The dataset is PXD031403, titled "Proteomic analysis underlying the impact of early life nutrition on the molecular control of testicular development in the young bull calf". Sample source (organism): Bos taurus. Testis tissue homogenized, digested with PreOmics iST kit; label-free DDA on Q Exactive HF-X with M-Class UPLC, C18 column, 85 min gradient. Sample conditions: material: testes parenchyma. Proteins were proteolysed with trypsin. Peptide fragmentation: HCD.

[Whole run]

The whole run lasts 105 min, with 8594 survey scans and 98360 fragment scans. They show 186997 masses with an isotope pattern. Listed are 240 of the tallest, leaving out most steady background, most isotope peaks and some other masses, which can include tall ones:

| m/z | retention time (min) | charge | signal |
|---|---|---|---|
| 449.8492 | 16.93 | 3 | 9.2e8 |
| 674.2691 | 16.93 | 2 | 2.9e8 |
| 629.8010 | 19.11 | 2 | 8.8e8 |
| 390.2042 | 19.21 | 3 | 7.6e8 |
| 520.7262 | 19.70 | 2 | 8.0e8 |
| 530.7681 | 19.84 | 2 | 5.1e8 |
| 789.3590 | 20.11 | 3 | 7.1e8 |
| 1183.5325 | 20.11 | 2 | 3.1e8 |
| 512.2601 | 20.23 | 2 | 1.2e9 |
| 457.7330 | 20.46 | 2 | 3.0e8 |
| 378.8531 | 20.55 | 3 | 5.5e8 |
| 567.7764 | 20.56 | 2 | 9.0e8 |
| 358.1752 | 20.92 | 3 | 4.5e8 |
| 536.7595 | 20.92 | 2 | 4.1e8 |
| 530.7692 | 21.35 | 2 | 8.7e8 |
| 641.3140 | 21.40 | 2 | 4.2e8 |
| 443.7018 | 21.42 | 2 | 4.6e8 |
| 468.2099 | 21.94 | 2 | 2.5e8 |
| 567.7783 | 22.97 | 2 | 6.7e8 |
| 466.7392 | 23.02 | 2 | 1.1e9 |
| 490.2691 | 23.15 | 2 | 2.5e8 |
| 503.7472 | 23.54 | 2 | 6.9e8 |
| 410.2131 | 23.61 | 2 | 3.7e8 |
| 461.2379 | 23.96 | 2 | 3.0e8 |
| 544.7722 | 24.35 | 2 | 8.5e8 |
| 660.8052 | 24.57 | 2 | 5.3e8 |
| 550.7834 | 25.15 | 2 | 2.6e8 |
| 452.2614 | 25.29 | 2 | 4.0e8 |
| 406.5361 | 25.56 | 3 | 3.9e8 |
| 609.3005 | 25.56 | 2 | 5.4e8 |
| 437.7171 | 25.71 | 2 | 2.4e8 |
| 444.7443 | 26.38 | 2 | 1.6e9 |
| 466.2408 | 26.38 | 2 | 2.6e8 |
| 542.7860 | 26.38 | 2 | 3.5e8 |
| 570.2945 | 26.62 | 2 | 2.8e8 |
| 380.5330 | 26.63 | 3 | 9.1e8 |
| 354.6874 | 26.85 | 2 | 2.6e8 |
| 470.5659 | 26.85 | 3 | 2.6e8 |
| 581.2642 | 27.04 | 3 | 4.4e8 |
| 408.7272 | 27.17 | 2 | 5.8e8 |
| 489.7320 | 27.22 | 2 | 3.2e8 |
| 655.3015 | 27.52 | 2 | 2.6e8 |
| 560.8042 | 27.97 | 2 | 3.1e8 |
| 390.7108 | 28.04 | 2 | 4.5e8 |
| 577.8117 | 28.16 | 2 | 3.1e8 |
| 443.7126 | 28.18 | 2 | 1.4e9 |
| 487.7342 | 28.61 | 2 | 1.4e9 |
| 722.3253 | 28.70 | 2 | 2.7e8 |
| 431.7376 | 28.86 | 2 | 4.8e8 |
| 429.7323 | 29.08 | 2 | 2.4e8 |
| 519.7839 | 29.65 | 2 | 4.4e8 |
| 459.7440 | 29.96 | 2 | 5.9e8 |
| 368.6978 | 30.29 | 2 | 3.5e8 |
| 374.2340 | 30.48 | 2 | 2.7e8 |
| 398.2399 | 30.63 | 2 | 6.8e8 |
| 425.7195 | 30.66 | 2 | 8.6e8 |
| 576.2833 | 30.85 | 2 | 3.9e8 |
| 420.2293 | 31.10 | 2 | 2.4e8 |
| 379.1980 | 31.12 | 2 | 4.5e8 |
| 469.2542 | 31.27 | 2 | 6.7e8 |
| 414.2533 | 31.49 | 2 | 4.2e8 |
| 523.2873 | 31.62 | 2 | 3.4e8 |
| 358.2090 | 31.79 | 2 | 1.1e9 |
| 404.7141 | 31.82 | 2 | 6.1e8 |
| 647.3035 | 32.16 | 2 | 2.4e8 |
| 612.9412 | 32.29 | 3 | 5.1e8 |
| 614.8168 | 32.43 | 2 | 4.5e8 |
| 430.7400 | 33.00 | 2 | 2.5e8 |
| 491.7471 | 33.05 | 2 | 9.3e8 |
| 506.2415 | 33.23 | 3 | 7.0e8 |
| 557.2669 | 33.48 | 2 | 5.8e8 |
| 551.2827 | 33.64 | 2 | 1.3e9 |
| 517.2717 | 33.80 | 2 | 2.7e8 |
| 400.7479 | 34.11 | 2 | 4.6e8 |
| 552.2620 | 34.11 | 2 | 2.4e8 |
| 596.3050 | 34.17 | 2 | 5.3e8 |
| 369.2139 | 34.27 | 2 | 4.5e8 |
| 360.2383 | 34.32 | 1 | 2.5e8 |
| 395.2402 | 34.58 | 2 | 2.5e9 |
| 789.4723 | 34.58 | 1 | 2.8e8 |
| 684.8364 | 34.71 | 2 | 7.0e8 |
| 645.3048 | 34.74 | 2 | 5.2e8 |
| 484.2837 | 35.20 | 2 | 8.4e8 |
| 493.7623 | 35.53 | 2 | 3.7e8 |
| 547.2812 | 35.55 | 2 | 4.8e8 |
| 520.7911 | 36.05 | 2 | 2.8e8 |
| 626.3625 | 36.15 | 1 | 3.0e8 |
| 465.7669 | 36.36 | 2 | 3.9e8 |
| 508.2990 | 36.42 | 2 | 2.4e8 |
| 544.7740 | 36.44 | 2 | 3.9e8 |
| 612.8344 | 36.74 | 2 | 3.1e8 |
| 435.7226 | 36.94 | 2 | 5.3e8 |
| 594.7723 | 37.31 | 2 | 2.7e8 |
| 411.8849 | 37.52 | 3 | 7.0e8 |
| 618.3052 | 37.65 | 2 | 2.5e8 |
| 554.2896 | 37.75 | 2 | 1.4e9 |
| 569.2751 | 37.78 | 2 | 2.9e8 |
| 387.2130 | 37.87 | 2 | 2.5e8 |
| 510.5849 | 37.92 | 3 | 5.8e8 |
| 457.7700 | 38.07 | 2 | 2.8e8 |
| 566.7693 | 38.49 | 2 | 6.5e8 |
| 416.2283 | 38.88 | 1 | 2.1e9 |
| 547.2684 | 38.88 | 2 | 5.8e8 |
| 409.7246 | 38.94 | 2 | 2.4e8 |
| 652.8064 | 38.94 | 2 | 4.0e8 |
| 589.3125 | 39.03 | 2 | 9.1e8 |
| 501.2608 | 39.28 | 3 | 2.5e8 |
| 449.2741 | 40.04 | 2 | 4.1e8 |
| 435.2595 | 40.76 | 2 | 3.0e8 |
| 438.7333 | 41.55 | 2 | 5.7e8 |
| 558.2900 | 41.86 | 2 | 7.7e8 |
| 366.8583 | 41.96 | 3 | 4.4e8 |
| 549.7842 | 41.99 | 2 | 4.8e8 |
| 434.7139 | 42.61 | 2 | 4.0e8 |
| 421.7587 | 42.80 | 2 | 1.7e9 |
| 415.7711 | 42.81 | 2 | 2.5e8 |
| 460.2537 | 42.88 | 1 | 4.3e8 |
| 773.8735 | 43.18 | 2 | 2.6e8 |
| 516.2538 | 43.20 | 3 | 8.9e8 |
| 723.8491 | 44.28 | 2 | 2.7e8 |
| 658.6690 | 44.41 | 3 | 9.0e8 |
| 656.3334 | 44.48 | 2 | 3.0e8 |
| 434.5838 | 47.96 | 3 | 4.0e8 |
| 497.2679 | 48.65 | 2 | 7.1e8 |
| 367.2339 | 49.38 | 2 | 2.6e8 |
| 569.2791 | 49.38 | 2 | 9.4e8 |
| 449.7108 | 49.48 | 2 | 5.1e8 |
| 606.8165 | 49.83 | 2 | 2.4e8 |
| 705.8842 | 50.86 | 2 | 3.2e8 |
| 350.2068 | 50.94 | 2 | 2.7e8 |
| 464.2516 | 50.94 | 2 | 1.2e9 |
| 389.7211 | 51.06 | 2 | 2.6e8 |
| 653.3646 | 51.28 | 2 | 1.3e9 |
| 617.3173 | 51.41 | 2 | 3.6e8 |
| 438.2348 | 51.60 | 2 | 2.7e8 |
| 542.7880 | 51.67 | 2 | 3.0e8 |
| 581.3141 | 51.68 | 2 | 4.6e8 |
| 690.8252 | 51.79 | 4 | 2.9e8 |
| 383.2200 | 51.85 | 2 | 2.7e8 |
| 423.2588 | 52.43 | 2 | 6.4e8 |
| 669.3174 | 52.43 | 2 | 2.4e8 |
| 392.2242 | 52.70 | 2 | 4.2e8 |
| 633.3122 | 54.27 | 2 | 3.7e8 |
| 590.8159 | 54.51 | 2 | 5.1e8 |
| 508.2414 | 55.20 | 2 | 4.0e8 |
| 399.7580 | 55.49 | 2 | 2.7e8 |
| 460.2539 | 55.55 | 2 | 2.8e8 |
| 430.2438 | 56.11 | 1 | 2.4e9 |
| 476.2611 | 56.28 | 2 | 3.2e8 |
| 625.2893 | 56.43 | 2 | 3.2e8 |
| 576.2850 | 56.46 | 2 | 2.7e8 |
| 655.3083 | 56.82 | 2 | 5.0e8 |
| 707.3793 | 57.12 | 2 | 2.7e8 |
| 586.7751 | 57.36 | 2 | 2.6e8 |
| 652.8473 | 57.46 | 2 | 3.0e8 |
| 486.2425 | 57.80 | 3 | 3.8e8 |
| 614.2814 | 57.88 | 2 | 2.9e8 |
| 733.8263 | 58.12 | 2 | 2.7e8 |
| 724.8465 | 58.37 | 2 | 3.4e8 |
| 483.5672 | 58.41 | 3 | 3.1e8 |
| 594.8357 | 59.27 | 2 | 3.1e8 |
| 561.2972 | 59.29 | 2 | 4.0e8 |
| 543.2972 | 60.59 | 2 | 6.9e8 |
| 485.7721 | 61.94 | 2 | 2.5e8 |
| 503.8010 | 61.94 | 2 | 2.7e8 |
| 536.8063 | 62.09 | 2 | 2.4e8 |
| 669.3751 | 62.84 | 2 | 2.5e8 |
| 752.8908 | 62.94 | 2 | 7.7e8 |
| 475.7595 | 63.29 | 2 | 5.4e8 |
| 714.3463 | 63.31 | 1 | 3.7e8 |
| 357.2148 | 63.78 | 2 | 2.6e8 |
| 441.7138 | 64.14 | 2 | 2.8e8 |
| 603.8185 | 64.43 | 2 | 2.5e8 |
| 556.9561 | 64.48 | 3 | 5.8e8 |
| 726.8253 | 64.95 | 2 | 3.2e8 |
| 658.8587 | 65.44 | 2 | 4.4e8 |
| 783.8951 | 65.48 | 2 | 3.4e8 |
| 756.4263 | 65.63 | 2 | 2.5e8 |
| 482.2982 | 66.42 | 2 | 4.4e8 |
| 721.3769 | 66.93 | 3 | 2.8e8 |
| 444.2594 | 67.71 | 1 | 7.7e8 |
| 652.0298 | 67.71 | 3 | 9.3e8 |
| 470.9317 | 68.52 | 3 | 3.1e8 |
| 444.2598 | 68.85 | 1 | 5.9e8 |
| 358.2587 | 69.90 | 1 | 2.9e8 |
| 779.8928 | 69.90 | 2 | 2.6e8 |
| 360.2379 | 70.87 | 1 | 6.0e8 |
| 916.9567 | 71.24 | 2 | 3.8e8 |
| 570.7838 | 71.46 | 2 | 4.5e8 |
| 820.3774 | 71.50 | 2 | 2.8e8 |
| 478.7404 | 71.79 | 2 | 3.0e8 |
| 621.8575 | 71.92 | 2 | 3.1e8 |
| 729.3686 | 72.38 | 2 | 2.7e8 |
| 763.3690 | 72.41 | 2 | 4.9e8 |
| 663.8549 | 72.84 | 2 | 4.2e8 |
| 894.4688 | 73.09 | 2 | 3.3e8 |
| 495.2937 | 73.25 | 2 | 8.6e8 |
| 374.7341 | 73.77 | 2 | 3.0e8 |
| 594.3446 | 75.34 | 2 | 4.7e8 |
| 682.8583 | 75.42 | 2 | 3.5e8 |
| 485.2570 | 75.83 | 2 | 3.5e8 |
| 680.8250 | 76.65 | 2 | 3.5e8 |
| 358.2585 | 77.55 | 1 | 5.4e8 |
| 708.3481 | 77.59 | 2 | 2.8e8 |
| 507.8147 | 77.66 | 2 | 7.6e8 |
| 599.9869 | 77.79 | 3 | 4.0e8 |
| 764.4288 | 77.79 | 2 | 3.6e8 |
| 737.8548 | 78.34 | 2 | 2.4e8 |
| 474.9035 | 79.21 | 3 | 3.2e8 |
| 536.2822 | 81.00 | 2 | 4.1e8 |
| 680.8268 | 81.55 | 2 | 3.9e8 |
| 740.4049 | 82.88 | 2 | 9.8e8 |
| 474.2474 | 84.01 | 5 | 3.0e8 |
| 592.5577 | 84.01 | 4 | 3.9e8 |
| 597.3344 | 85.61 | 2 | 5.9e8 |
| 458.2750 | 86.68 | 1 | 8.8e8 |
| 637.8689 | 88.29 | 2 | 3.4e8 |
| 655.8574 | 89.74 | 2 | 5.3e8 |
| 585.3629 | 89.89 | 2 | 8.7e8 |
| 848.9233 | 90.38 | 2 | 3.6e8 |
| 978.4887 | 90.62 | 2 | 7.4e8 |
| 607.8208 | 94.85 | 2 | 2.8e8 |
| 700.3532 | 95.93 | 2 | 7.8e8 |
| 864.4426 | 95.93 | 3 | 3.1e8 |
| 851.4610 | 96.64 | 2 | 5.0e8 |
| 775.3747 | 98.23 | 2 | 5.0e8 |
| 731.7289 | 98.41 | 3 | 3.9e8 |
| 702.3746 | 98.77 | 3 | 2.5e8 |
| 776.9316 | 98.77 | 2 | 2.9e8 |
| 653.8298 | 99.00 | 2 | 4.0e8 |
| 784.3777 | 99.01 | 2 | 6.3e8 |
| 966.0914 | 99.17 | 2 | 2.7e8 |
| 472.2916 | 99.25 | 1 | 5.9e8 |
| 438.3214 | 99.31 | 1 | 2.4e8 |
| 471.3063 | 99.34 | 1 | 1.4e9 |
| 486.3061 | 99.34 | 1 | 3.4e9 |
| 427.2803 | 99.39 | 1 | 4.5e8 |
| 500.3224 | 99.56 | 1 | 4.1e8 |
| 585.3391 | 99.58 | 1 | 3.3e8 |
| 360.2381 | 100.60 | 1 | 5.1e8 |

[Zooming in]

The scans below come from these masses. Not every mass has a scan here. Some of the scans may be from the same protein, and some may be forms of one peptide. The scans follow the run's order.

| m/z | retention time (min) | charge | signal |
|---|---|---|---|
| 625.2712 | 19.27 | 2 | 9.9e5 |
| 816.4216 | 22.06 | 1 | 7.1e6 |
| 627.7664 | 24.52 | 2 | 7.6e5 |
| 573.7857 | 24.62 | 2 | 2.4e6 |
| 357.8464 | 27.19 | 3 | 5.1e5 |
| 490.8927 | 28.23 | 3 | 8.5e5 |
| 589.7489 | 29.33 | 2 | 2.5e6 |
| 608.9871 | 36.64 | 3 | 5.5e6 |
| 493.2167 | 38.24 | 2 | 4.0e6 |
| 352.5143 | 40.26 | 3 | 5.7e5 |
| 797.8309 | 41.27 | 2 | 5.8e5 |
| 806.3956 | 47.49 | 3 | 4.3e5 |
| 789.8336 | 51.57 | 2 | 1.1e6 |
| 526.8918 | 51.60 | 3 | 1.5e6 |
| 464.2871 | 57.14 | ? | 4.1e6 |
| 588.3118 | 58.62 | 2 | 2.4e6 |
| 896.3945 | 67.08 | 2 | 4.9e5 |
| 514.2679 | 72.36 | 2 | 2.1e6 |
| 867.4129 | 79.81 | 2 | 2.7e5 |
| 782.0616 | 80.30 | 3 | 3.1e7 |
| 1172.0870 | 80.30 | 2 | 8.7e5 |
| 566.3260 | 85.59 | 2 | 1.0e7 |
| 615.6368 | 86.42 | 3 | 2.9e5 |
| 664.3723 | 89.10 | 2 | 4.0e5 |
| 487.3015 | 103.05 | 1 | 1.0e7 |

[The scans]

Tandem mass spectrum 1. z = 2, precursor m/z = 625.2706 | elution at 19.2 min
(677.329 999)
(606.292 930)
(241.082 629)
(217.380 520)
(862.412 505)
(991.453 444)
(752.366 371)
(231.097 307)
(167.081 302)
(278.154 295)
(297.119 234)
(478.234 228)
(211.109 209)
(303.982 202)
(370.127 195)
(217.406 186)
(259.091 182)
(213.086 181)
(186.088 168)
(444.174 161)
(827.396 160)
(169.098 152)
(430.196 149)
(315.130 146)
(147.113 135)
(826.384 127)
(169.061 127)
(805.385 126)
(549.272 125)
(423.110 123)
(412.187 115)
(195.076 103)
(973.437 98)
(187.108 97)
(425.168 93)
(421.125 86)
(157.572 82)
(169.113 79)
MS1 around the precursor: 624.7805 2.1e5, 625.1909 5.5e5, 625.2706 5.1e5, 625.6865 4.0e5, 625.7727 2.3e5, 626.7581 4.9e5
Assigned peaks:
147.113 y1+
278.154 y2+
478.234 y4+
549.272 y5+
606.292 y6+
677.329 y7+
805.385 y8+
862.412 y9+
991.453 y10+
259.091 b2+
973.437 y10-H2O+
241.082 b2-H2O+
370.127 b3-H2O+
231.097 a2+
186.088 internal GQ
297.119 internal EGQ-H2O
315.130 internal EGQ
444.174 internal EEGQ
Best match: EEEGQAGAAEMK
Confidence: confident, 99%
Next best: none found
Protein: CDK5 regulatory subunit associated protein 3 (CDK5RAP3, F1MM23)

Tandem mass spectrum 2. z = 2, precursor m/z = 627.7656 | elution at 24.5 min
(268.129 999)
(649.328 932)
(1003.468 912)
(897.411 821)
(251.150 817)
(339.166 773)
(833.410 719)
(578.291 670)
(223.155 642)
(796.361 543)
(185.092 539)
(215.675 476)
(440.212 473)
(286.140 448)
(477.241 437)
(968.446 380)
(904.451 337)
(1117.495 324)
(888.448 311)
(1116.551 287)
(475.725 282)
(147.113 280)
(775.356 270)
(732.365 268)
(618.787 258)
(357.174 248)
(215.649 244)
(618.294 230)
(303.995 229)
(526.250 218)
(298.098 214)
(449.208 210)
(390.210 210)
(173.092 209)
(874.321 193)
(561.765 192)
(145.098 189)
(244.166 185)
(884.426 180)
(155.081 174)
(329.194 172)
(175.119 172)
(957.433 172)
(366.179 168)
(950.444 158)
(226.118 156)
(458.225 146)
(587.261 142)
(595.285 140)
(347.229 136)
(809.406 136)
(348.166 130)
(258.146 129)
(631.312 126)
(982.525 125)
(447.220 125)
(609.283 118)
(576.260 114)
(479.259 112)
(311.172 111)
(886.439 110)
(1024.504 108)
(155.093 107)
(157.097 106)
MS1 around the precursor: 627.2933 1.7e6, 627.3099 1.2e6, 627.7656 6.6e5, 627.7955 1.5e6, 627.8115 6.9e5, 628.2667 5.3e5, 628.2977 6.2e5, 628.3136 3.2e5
Assigned peaks:
147.113 y1+
957.433 y8+
298.098 b2+
874.321 b7+
Best match: HC[Carbamidomethyl]TMSQEFSK
Confidence: probable, 90%
Next best: none found
Protein: E3 ubiquitin-protein ligase BRE1A (RNF20, A2VDP1)
Probable co-eluting peptide: HLDIAQEQGDK, charge 2, m/z 627.31; its peaks: b2+ 251.150, b3+ 366.179, y4+ 447.220, b4+ 479.259, y5+ 576.260, y7+ 775.356, y8+ 888.448, y9+ 1003.468, y10+ 1116.551

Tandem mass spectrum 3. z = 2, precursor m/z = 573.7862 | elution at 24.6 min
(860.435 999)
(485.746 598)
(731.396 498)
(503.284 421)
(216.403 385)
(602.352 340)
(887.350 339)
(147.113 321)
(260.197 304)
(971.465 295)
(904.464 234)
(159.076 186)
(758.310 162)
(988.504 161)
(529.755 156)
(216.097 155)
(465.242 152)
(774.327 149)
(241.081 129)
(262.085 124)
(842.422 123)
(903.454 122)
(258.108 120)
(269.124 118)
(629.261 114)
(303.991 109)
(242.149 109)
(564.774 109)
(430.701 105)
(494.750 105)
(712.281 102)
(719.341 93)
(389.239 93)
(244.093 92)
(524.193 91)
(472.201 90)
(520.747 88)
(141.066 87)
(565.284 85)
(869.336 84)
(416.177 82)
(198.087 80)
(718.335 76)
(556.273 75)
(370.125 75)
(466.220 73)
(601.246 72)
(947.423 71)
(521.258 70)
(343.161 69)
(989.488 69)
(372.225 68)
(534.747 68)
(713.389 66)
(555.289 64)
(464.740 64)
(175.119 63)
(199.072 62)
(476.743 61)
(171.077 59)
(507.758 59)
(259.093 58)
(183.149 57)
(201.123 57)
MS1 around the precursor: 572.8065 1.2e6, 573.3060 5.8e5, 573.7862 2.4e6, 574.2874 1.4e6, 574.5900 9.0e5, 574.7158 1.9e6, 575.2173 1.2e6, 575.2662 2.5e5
Assigned peaks:
147.113 y1+
260.197 y2+
389.239 y3+
503.284 y4+
602.352 y5+
731.396 y6+
860.435 y7+
988.504 y8+
494.750 y8++
159.076 b2+
416.177 b4+
713.389 y6-H2O+
842.422 y7-H2O+
971.465 y8-NH3+
485.746 y8-H2O++
529.755 y9-NH3++
141.066 b2-H2O+
269.124 b3-H2O+
564.774 p-H2O++
198.087 internal SQ-H2O
216.097 internal SQ
241.081 internal EE-H2O
244.093 internal NE
258.108 internal QE
259.093 internal EE
343.161 internal EVN
472.201 internal EEVN
Best match: ASQEEVNEIK
Confidence: confident, 99%
Next best: none found
Protein: E3 ubiquitin-protein ligase BRE1A (RNF20, A2VDP1)

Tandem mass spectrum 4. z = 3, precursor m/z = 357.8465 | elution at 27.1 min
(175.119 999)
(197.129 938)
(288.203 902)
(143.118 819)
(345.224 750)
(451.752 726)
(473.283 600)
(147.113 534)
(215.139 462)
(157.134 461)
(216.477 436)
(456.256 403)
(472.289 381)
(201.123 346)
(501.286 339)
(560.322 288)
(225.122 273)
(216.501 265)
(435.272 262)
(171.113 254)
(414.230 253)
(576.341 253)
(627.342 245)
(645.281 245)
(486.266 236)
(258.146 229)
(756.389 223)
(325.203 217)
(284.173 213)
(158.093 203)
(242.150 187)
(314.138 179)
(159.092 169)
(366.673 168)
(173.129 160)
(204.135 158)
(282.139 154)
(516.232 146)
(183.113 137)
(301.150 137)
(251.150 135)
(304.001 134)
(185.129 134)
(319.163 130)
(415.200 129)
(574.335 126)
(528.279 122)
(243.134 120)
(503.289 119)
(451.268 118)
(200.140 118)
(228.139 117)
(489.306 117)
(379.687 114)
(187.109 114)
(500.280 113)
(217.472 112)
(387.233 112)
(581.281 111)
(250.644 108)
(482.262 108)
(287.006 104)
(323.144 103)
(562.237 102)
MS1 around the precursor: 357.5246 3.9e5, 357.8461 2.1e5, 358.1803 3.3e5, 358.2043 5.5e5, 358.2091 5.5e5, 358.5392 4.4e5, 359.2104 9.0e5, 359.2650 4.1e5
Assigned peaks:
175.119 y1+
516.232 y4+
645.281 y5+
323.144 y5++
379.687 y6++
415.200 y7++
243.134 b2+
158.093 y1-NH3+
581.281 y5-CH4SO+
314.138 y5-H2O++
225.122 b2-H2O+
215.139 a2+
Best match: ELAIEGM[Oxidation]HR
Confidence: confident, 98%
Next best: none found
Protein: Leucine--tRNA ligase, cytoplasmic (LARS1, A0A3S5ZPT9)

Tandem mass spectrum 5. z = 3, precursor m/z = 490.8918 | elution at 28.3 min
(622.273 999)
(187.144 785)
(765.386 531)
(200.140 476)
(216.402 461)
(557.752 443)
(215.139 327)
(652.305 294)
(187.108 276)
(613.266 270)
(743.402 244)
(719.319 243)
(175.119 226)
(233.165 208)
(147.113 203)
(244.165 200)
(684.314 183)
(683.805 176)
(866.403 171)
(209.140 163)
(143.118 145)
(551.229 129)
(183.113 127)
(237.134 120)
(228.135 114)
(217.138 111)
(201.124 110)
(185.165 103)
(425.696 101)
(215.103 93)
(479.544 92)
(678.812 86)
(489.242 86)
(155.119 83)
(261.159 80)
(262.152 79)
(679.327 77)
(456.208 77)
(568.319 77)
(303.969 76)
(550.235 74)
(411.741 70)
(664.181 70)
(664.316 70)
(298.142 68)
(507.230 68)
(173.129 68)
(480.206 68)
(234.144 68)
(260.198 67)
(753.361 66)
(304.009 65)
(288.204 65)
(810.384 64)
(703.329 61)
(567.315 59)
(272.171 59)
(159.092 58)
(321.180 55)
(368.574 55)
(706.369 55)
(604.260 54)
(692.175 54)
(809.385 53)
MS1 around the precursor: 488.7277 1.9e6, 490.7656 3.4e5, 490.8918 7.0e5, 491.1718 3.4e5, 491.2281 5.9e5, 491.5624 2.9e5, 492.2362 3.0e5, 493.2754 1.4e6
Assigned peaks:
175.119 y1+
425.696 y6++
507.230 y7++
557.752 y8++
622.273 y9++
678.812 y10++
228.135 b2+
613.266 y9-H2O++
604.260 b5-NH3+
200.140 a2+
Best match: NLETYC[Carbamidomethyl]EETRR
Confidence: confident, 99%
Next best: none found
Protein: Leucine--tRNA ligase, cytoplasmic (LARS1, A0A3S5ZPT9)

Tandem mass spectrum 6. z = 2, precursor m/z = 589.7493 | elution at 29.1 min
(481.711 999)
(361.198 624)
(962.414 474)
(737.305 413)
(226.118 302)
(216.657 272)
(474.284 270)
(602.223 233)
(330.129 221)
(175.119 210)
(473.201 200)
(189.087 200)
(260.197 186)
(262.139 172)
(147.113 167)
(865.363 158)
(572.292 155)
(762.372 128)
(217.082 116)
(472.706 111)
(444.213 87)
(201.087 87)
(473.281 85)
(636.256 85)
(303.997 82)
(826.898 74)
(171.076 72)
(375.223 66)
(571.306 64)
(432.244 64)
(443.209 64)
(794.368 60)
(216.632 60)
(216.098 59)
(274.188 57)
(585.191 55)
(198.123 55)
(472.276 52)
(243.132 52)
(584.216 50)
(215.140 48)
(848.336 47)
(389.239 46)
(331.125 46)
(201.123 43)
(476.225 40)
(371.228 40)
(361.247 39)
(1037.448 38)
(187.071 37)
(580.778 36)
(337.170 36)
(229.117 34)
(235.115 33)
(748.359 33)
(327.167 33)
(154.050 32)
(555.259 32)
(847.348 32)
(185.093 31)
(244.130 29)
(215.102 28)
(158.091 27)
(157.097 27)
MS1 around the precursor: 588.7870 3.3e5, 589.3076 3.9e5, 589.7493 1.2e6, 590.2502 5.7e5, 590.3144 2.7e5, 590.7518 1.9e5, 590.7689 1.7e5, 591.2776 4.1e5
Assigned peaks:
175.119 y1+
361.198 y2+
476.225 y3+
636.256 y4+
737.305 y5+
865.363 y6+
962.414 y7+
481.711 y7++
217.082 b2+
158.091 y1-NH3+
847.348 y6-H2O+
848.336 y6-NH3+
472.706 y7-H2O++
473.201 y7-NH3++
189.087 a2+
198.123 internal PQ-CO
226.118 internal PQ
327.167 internal PQT
602.223 internal PQTC[Carbamidomethyl]D
Best match: SEPQTC[Carbamidomethyl]DWR
Confidence: confident, 99%
Next best: none found
Protein: Cathepsin W (CTSW, F1MHV4)

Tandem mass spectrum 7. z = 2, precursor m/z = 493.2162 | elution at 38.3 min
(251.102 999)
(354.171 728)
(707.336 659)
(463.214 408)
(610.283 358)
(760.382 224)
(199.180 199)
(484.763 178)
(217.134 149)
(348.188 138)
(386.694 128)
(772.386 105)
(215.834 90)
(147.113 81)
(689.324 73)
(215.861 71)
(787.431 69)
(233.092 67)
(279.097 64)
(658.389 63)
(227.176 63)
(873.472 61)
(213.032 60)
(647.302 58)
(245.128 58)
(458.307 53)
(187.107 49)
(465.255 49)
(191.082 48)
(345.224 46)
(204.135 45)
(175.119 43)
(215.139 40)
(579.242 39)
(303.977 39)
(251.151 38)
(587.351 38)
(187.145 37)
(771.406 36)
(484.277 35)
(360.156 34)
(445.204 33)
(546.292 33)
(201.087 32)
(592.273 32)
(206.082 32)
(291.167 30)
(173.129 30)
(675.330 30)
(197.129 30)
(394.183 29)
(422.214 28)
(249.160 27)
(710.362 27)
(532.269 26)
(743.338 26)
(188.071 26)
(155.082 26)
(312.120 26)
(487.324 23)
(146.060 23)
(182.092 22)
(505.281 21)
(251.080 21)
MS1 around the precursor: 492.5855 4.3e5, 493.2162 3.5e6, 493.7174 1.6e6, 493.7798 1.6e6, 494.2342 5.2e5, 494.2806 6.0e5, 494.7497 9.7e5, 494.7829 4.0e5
Assigned peaks:
147.113 y1+
204.135 y2+
291.167 y3+
348.188 y4+
463.214 y5+
610.283 y6+
707.336 y7+
354.171 y7++
279.097 b2+
187.107 y2-NH3+
445.204 y5-H2O+
592.273 y6-H2O+
689.324 y7-H2O+
251.102 a2+
217.134 internal PF-CO
245.128 internal PF
360.156 internal PFN[Deamidated]
Best match: DYPFN[Deamidated]GSGK
Confidence: confident, 99%
Next best: none found
Protein: Cathepsin W (CTSW, F1MHV4)

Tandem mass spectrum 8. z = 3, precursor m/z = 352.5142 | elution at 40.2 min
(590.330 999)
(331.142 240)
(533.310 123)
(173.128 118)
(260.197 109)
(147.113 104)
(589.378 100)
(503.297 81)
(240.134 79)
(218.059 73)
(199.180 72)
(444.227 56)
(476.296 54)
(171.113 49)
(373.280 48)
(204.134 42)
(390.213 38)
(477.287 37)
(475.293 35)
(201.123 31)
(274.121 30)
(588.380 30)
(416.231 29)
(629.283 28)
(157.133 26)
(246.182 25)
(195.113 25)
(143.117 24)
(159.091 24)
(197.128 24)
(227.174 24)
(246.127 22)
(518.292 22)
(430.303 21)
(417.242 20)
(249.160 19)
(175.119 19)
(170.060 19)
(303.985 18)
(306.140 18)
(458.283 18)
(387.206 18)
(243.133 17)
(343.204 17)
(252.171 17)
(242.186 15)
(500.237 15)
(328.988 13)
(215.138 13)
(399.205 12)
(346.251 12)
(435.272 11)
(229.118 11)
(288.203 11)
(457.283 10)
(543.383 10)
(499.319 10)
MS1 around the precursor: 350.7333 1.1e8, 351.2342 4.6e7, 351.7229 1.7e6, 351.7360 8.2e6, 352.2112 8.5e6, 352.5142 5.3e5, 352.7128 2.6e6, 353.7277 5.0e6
Compared with scan 4, the neutral mass is about 16.00 Da lighter. Shared peaks include scan 4's b2+ and y1+. Moved by the same mass: scan 4's y4+ to 500.237, y5+ to 629.283.
Assigned peaks:
175.119 y1+
500.237 y4+
629.283 y5+
243.133 b2+
306.140 y5-H2O++
215.138 a2+
Best match: ELAIEGMHR
Confidence: possible, 55%
Next best: none found
Protein: Leucine--tRNA ligase, cytoplasmic (LARS1, A0A3S5ZPT9), if the peptide is right

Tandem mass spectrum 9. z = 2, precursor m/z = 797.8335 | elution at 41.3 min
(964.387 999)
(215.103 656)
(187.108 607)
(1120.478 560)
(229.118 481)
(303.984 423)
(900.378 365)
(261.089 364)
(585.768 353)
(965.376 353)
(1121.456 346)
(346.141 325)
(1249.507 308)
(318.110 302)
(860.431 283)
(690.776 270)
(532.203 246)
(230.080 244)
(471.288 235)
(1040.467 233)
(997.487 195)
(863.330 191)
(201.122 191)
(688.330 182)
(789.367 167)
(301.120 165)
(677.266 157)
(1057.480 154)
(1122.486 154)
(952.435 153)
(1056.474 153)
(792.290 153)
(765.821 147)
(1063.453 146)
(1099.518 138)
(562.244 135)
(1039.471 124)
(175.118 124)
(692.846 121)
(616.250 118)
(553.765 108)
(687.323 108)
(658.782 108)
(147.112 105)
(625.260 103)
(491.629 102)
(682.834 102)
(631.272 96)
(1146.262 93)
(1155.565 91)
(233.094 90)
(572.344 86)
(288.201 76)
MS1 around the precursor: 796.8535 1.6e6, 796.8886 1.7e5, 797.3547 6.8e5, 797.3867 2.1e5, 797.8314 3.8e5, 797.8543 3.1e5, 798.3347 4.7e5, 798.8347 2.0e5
Assigned peaks:
147.112 y1+
562.244 y4+
677.266 y5+
792.290 y6+
863.330 y7+
964.387 y8+
1063.453 y9+
1120.478 y10+
1249.507 y11+
625.260 y11++
690.776 y12++
215.103 b2+
346.141 b3+
532.203 b5+
631.272 b6+
1056.474 y10-CH4SO+
616.250 y11-H2O++
658.782 y12-CH4SO++
900.378 b9-H2O+
187.108 a2+
765.821 p-CH4SO++
201.122 internal VT
233.094 internal ME-CO
261.089 internal ME
318.110 internal MEG
1057.480 y10-CH4SO+ isotope
Best match: DVMEGVTADDHMM[Oxidation]K
Confidence: possible, 50%
Next best: DVMEGVTADDHM[Oxidation]MK, possible, 50%
Protein: DBIRD complex subunit ZNF326 (ZNF326, F1MJM0)

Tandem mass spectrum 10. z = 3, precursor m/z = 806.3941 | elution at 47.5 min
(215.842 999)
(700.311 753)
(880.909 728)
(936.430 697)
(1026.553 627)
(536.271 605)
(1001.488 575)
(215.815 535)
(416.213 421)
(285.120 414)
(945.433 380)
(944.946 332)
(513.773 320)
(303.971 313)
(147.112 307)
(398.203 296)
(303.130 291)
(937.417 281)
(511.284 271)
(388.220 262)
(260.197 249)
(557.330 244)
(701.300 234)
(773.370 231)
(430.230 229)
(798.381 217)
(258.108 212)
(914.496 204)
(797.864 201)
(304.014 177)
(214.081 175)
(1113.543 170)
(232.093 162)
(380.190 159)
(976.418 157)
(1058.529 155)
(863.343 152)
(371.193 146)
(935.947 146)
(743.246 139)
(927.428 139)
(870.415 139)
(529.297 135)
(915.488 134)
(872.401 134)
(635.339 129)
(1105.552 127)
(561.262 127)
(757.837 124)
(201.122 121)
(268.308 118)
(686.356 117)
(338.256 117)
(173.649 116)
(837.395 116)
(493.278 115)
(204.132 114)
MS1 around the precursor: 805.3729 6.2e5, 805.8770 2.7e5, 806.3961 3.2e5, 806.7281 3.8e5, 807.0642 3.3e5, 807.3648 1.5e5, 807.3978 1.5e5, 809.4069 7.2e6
Assigned peaks:
147.112 y1+
260.197 y2+
557.330 y5+
1026.553 y9+
513.773 y9++
773.370 y14++
837.395 y15++
880.909 y16++
944.946 y17++
1001.488 y18++
232.093 b3+
303.130 b4+
416.213 b5+
529.297 b6+
872.401 y16-NH3++
935.947 y17-H2O++
936.430 y17-NH3++
214.081 b3-H2O+
285.120 b4-H2O+
398.203 b5-H2O+
511.284 b6-H2O+
388.220 a5+
Best match: SGSALLQSQSSTEDPKDEPAELK
Confidence: confident, 99%
Next best: none found
Protein: E3 ubiquitin-protein ligase BRE1A (RNF20, A2VDP1)

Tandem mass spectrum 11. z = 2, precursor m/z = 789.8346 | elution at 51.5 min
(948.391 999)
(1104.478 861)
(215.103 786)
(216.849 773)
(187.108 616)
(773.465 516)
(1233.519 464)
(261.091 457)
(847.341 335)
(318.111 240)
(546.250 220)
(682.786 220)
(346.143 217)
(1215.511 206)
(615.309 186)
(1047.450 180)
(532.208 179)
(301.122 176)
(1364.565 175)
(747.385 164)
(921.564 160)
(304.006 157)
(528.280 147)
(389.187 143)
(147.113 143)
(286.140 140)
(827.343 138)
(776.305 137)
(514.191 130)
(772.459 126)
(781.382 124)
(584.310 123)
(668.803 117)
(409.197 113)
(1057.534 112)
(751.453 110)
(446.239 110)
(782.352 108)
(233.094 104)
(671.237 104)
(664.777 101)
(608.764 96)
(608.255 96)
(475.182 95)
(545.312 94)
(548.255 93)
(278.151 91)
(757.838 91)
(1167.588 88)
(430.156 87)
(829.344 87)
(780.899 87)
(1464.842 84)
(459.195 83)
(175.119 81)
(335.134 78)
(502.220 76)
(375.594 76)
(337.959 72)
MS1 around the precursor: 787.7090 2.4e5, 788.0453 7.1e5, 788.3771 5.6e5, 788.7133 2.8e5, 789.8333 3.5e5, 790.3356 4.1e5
Assigned peaks:
147.113 y1+
278.151 y2+
409.197 y3+
546.250 y4+
776.305 y6+
847.341 y7+
948.391 y8+
1047.450 y9+
1104.478 y10+
1233.519 y11+
1364.565 y12+
682.786 y12++
215.103 b2+
346.143 b3+
475.182 b4+
532.208 b5+
829.344 y7-H2O+
1215.511 y11-H2O+
608.255 y11-H2O++
514.191 b5-H2O+
187.108 a2+
233.094 internal ME-CO
261.091 internal ME
286.140 internal EGV
318.111 internal MEG
Best match: DVMEGVTADDHMMK
Confidence: confident, 99%
Next best: none found
Protein: DBIRD complex subunit ZNF326 (ZNF326, F1MJM0)

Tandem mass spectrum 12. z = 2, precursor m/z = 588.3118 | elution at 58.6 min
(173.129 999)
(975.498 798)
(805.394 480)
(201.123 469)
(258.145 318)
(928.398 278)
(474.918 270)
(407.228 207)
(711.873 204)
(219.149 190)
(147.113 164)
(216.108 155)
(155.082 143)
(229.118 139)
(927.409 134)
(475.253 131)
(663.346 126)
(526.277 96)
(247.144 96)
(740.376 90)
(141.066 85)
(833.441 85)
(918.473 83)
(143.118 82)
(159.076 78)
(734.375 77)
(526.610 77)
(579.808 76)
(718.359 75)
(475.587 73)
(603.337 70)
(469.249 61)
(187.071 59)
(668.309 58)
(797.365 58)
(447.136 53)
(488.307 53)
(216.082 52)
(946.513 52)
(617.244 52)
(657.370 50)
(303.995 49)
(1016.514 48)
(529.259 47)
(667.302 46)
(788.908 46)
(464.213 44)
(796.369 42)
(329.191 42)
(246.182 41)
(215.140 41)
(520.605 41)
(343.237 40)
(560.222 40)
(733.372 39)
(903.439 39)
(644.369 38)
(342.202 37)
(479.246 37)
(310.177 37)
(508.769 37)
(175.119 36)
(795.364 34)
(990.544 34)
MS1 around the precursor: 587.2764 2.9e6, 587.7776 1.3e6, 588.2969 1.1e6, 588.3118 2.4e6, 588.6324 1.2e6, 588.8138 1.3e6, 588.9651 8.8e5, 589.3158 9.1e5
Assigned peaks:
147.113 y1+
246.182 y2+
488.307 y4+
603.337 y5+
718.359 y6+
805.394 y7+
918.473 y8+
975.498 y9+
201.123 b2+
258.145 b3+
479.246 y9-H2O++
173.129 a2+
342.202 internal EIV
447.136 internal SDDE
Best match: SLGLSDDEIVK
Confidence: confident, 99%
Next best: none found
Protein: Leucine--tRNA ligase, cytoplasmic (LARS1, A0A3S5ZPT9)

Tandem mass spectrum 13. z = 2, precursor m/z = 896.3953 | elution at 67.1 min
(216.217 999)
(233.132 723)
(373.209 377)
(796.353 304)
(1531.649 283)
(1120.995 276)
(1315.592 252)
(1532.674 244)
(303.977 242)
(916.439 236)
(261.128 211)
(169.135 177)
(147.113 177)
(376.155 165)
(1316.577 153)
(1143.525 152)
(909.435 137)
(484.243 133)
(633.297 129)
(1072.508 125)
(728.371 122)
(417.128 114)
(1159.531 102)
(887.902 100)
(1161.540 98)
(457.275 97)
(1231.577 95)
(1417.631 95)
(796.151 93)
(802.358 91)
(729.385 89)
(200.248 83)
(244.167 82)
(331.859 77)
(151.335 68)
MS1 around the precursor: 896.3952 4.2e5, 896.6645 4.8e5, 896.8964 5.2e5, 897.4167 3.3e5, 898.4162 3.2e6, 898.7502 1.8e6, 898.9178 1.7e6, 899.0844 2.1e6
Assigned peaks:
147.113 y1+
373.209 y3+
633.297 y5+
796.353 y6+
909.435 y7+
1072.508 y8+
1143.525 y9+
1315.592 y11+
1531.649 y13+
261.128 b2+
376.155 b3+
484.243 y4-H2O+
233.132 a2+
Best match: M[Oxidation]IDTGDAYIYMEPEK
Confidence: confident, 99%
Next best: none found
Protein: Leucine--tRNA ligase, cytoplasmic (LARS1, A0A3S5ZPT9)

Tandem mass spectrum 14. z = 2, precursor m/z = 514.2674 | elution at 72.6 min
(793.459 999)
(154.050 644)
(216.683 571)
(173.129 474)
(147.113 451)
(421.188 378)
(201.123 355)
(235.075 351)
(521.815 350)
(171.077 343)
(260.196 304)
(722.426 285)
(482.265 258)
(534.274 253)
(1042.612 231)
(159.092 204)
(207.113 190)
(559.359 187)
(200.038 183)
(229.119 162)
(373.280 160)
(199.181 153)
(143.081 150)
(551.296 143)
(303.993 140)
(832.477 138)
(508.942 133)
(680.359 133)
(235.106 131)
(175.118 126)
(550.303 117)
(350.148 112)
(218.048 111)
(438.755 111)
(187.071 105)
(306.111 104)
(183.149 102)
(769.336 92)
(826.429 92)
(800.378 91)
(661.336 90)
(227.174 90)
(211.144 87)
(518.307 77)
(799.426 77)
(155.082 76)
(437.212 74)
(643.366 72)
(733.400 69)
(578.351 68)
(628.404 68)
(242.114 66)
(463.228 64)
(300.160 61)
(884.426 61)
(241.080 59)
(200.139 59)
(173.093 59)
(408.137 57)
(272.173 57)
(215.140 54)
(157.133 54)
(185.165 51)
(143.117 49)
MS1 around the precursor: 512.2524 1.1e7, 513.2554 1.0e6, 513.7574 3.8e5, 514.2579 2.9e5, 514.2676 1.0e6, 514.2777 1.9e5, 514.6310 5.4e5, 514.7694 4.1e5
Assigned peaks:
147.113 y1+
260.196 y2+
373.280 y3+
559.359 y4+
722.426 y5+
793.459 y6+
235.075 b2+
306.111 b3+
171.077 b2-CH4SO+
242.114 b3-CH4SO+
482.265 p-CH4SO++
421.188 internal AYW
534.274 internal AYWI
159.092 immonium W
Best match: SM[Oxidation]AYWILK
Confidence: confident, 99%
Next best: none found
Protein: Cathepsin W (CTSW, F1MHV4)

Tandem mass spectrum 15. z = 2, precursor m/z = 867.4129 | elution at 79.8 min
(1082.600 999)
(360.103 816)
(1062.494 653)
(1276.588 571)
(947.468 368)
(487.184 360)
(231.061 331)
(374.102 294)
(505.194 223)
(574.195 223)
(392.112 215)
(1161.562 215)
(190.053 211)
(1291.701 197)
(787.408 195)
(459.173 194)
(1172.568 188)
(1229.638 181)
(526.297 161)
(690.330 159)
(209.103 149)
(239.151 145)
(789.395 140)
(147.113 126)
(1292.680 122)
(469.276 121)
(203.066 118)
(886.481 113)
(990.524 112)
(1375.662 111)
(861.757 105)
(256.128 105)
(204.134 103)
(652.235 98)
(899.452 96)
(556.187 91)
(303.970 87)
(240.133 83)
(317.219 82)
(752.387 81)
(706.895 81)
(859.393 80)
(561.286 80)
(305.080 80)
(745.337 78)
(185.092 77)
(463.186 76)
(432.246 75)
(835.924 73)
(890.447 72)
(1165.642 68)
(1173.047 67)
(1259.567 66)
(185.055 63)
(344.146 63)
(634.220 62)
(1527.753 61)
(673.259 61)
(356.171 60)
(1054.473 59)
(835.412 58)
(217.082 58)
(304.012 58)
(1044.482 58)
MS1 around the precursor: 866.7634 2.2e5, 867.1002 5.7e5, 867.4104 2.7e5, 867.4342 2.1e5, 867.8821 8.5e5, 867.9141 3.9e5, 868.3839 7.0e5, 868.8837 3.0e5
Assigned peaks:
147.113 y1+
469.276 y5+
526.297 y6+
787.408 y8+
886.481 y9+
1082.600 y11+
1229.638 y12+
190.053 b1+
305.080 b2+
392.112 b3+
505.194 b4+
652.235 b5+
1165.642 y12-CH4SO+
1527.753 y15-NH3+
374.102 b3-H2O+
487.184 b4-H2O+
634.220 b5-H2O+
835.412 p-CH4SO++
463.186 internal DSLM[Oxidation]
Best match: [Acetyl]-M[Oxidation]DSLM[Oxidation]PVVNFGPGPAK
Confidence: confident, 99%
Next best: none found
Protein: Phosphoserine aminotransferase (PSAT1, A0A3S5ZPF7)

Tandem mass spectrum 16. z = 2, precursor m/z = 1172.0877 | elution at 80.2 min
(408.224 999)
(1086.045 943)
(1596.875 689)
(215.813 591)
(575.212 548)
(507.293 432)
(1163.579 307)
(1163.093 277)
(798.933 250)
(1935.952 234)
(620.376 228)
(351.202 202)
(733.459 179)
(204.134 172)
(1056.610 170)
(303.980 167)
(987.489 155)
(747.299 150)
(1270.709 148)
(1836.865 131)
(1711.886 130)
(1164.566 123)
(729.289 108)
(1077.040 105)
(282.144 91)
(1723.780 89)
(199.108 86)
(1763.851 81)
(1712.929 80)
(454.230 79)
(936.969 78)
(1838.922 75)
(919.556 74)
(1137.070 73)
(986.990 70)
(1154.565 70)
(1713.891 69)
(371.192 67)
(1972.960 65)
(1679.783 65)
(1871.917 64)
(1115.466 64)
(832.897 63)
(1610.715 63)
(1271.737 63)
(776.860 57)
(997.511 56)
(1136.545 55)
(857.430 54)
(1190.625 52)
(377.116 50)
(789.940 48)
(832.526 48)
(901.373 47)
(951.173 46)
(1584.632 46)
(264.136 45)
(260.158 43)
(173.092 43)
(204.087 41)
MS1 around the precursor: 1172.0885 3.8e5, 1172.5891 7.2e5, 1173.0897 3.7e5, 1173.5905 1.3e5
Assigned peaks:
204.134 y2+
351.202 y3+
408.224 y4+
507.293 y5+
620.376 y6+
733.459 y7+
832.526 y8+
919.556 y9+
1056.610 y10+
1270.709 y12+
1596.875 y15+
798.933 y15++
1711.886 y16+
1871.917 y17+
1972.960 y18+
986.990 y18++
1086.045 y20++
173.092 b2+
371.192 b4+
747.299 b7+
1610.715 b15+
1723.780 b16+
1836.865 b17+
1935.952 b18+
789.940 y15-H2O++
1077.040 y20-H2O++
454.230 b5-H2O+
729.289 b7-H2O+
1163.093 p-H2O++
1163.579 p-NH3++
199.108 internal TP
575.212 internal PTTC[Carbamidomethyl]D
987.489 y18++ isotope
Best match: ATPTTC[Carbamidomethyl]DPTQVDHSVLLVGFGK
Confidence: confident, 99%
Next best: none found
Protein: Cathepsin W (CTSW, F1MHV4)

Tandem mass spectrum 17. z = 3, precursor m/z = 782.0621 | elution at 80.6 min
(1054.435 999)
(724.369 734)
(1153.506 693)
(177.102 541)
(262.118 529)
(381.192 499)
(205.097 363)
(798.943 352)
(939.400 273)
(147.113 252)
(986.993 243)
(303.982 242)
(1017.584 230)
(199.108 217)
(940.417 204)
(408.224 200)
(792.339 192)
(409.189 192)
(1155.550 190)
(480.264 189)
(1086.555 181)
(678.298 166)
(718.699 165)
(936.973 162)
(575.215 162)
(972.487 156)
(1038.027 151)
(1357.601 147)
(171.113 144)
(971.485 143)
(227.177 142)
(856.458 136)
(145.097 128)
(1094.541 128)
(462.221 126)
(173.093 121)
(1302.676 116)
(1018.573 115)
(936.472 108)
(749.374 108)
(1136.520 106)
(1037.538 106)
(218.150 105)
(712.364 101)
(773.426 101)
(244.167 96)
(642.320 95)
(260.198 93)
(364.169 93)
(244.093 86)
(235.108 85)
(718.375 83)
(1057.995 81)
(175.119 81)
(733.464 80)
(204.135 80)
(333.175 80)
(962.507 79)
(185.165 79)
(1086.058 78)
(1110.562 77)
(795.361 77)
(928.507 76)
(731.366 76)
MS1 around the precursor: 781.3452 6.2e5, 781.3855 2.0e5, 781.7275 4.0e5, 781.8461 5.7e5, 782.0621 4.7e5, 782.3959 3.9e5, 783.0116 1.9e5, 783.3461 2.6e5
Assigned peaks:
147.113 y1+
204.135 y2+
408.224 y4+
733.464 y7+
798.943 y15++
856.458 y16++
936.472 y17++
986.993 y18++
1086.058 y20++
724.369 y20+++
173.093 b2+
145.097 a2+
936.973 y17++ isotope
1086.555 y20++ isotope
Best match: ATPTTC[Carbamidomethyl]DPTQVDHSVLLVGFGK picked at isotope +1
Confidence: probable, 90%
Next best: none found
Protein: Cathepsin W (CTSW, F1MHV4)

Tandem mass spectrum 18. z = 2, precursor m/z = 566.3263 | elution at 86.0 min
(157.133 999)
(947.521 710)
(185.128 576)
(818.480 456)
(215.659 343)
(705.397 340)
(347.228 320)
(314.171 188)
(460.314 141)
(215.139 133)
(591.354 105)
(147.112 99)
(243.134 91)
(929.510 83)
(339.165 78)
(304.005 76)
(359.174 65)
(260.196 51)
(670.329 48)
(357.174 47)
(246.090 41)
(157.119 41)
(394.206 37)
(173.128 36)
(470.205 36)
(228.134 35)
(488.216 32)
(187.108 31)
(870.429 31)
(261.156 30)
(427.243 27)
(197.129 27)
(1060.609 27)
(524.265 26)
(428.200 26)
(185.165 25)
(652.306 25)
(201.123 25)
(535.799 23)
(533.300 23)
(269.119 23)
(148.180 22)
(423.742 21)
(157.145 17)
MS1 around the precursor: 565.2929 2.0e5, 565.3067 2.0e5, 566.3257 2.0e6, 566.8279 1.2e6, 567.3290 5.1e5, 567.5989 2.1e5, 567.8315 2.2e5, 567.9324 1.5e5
Assigned peaks:
147.112 y1+
260.196 y2+
347.228 y3+
460.314 y4+
591.354 y5+
705.397 y6+
818.480 y7+
947.521 y8+
1060.609 y9+
185.128 b2+
314.171 b3+
929.510 y8-H2O+
524.265 b5-NH3+
157.133 a2+
173.128 internal IS-CO
201.123 internal IS
215.139 internal LE-CO
228.134 internal LN
243.134 internal LE
246.090 internal NM
339.165 internal ELN-H2O
357.174 internal ELN
359.174 internal LNM
488.216 internal ELNM
Best match: ALELNMISLK
Confidence: confident, 99%
Next best: none found
Protein: Phosphoserine aminotransferase (PSAT1, A0A3S5ZPF7)

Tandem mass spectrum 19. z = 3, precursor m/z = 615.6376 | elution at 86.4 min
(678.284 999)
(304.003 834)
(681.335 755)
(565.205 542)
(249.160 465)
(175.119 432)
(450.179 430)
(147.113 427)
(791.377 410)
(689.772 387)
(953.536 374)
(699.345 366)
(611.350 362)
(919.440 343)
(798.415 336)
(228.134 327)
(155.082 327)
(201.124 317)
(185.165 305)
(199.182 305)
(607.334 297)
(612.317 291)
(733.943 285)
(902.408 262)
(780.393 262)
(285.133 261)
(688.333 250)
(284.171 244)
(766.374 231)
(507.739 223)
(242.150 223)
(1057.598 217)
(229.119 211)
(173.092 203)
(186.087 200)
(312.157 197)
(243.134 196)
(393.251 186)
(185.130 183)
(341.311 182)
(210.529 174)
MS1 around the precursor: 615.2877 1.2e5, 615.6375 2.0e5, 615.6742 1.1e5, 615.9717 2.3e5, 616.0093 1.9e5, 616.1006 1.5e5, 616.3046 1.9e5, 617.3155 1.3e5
Assigned peaks:
175.119 y1+
450.179 y3+
565.205 y4+
678.284 y5+
791.377 y6+
919.440 y7+
285.133 b2+
612.317 b5+
699.345 b6+
798.415 b7+
902.408 y7-NH3+
681.335 b6-H2O+
780.393 b7-H2O+
201.124 internal VE-CO
228.134 internal VQ
229.119 internal VE
242.150 internal QL
Best match: HFVEVSVQQLLDC[Carbamidomethyl]DR
Confidence: confident, 99%
Next best: none found
Protein: Cathepsin W (CTSW, F1MHV4)

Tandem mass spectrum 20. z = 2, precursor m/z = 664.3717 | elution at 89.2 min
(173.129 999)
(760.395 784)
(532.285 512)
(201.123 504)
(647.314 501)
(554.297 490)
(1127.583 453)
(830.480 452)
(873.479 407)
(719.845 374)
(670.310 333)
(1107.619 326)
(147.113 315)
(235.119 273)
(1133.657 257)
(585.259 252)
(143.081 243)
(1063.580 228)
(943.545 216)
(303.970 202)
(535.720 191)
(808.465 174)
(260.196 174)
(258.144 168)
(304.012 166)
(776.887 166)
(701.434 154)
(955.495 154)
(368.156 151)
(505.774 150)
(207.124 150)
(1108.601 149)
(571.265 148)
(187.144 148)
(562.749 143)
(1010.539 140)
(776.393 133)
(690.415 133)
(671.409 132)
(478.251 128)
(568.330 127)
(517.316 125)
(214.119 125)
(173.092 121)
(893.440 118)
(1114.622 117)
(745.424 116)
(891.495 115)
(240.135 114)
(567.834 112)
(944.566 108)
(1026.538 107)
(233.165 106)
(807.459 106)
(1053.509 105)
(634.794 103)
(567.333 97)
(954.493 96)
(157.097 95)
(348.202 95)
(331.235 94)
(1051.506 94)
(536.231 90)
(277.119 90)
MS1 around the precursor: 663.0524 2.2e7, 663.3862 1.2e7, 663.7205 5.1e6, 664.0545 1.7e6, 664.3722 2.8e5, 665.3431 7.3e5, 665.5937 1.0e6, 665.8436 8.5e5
Assigned peaks:
147.113 y1+
260.196 y2+
331.235 y3+
517.316 y4+
701.434 y6+
830.480 y7+
943.545 y8+
1114.622 y10+
143.081 b2+
214.119 b3+
368.156 b5-NH3+
1051.506 b11-NH3+
Best match: AAAGNIEALWAIK
Confidence: confident, 99%
Next best: none found
Protein: Cathepsin W (CTSW, F1MHV4)

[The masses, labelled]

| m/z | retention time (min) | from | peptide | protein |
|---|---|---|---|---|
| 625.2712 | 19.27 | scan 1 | EEEGQAGAAEMK | CDK5RAP3 |
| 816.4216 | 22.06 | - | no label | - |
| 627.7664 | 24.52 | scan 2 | HC[Carbamidomethyl]TMSQEFSK | RNF20 |
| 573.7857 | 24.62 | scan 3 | ASQEEVNEIK | RNF20 |
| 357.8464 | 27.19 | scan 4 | ELAIEGM[Oxidation]HR | LARS1 |
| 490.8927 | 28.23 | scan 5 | NLETYC[Carbamidomethyl]EETRR | LARS1 |
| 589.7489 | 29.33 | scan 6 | SEPQTC[Carbamidomethyl]DWR | CTSW |
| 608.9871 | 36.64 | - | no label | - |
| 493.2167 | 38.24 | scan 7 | DYPFN[Deamidated]GSGK | CTSW |
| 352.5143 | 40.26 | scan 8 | ELAIEGMHR (uncertain) | LARS1, if the peptide is right |
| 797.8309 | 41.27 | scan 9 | DVMEGVTADDHMM[Oxidation]K (site uncertain) | ZNF326 |
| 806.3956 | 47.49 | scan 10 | SGSALLQSQSSTEDPKDEPAELK | RNF20 |
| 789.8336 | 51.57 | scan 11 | DVMEGVTADDHMMK | ZNF326 |
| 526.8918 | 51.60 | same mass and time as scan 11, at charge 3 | DVMEGVTADDHMMK | ZNF326 |
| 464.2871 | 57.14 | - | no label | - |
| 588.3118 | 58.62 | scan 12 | SLGLSDDEIVK | LARS1 |
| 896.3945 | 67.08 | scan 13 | M[Oxidation]IDTGDAYIYMEPEK | LARS1 |
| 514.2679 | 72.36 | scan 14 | SM[Oxidation]AYWILK | CTSW |
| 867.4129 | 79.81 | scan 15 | [Acetyl]-M[Oxidation]DSLM[Oxidation]PVVNFGPGPAK | PSAT1 |
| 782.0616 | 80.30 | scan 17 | ATPTTC[Carbamidomethyl]DPTQVDHSVLLVGFGK picked at isotope +1 | CTSW |
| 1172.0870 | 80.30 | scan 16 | ATPTTC[Carbamidomethyl]DPTQVDHSVLLVGFGK | CTSW |
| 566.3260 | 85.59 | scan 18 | ALELNMISLK | PSAT1 |
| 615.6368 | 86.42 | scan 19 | HFVEVSVQQLLDC[Carbamidomethyl]DR | CTSW |
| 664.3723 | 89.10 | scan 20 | AAAGNIEALWAIK | CTSW |
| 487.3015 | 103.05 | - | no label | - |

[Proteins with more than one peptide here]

- Scans 2, 3 and 10: 3 peptides of E3 ubiquitin-protein ligase BRE1A (RNF20, A2VDP1). These scans cover residues 243-252, 515-537 and 552-561 of its 975 residues.
- Scans 4, 5, 12 and 13: 4 peptides of Leucine--tRNA ligase, cytoplasmic (LARS1, A0A3S5ZPT9). These scans cover residues 163-173, 498-512, 549-559 and 837-845 of its 1176 residues. Scan 8 may belong here too.
- Scans 6, 7, 14, 16, 17, 19 and 20: 6 peptides of Cathepsin W (CTSW, F1MHV4). These scans cover residues 126-134, 155-167, 170-184, 212-220, 277-298 and 321-328 of its 374 residues.
- Scans 15 and 18: 2 peptides of Phosphoserine aminotransferase (PSAT1, A0A3S5ZPF7). These scans cover residues 69-84 and 392-401 of its 438 residues.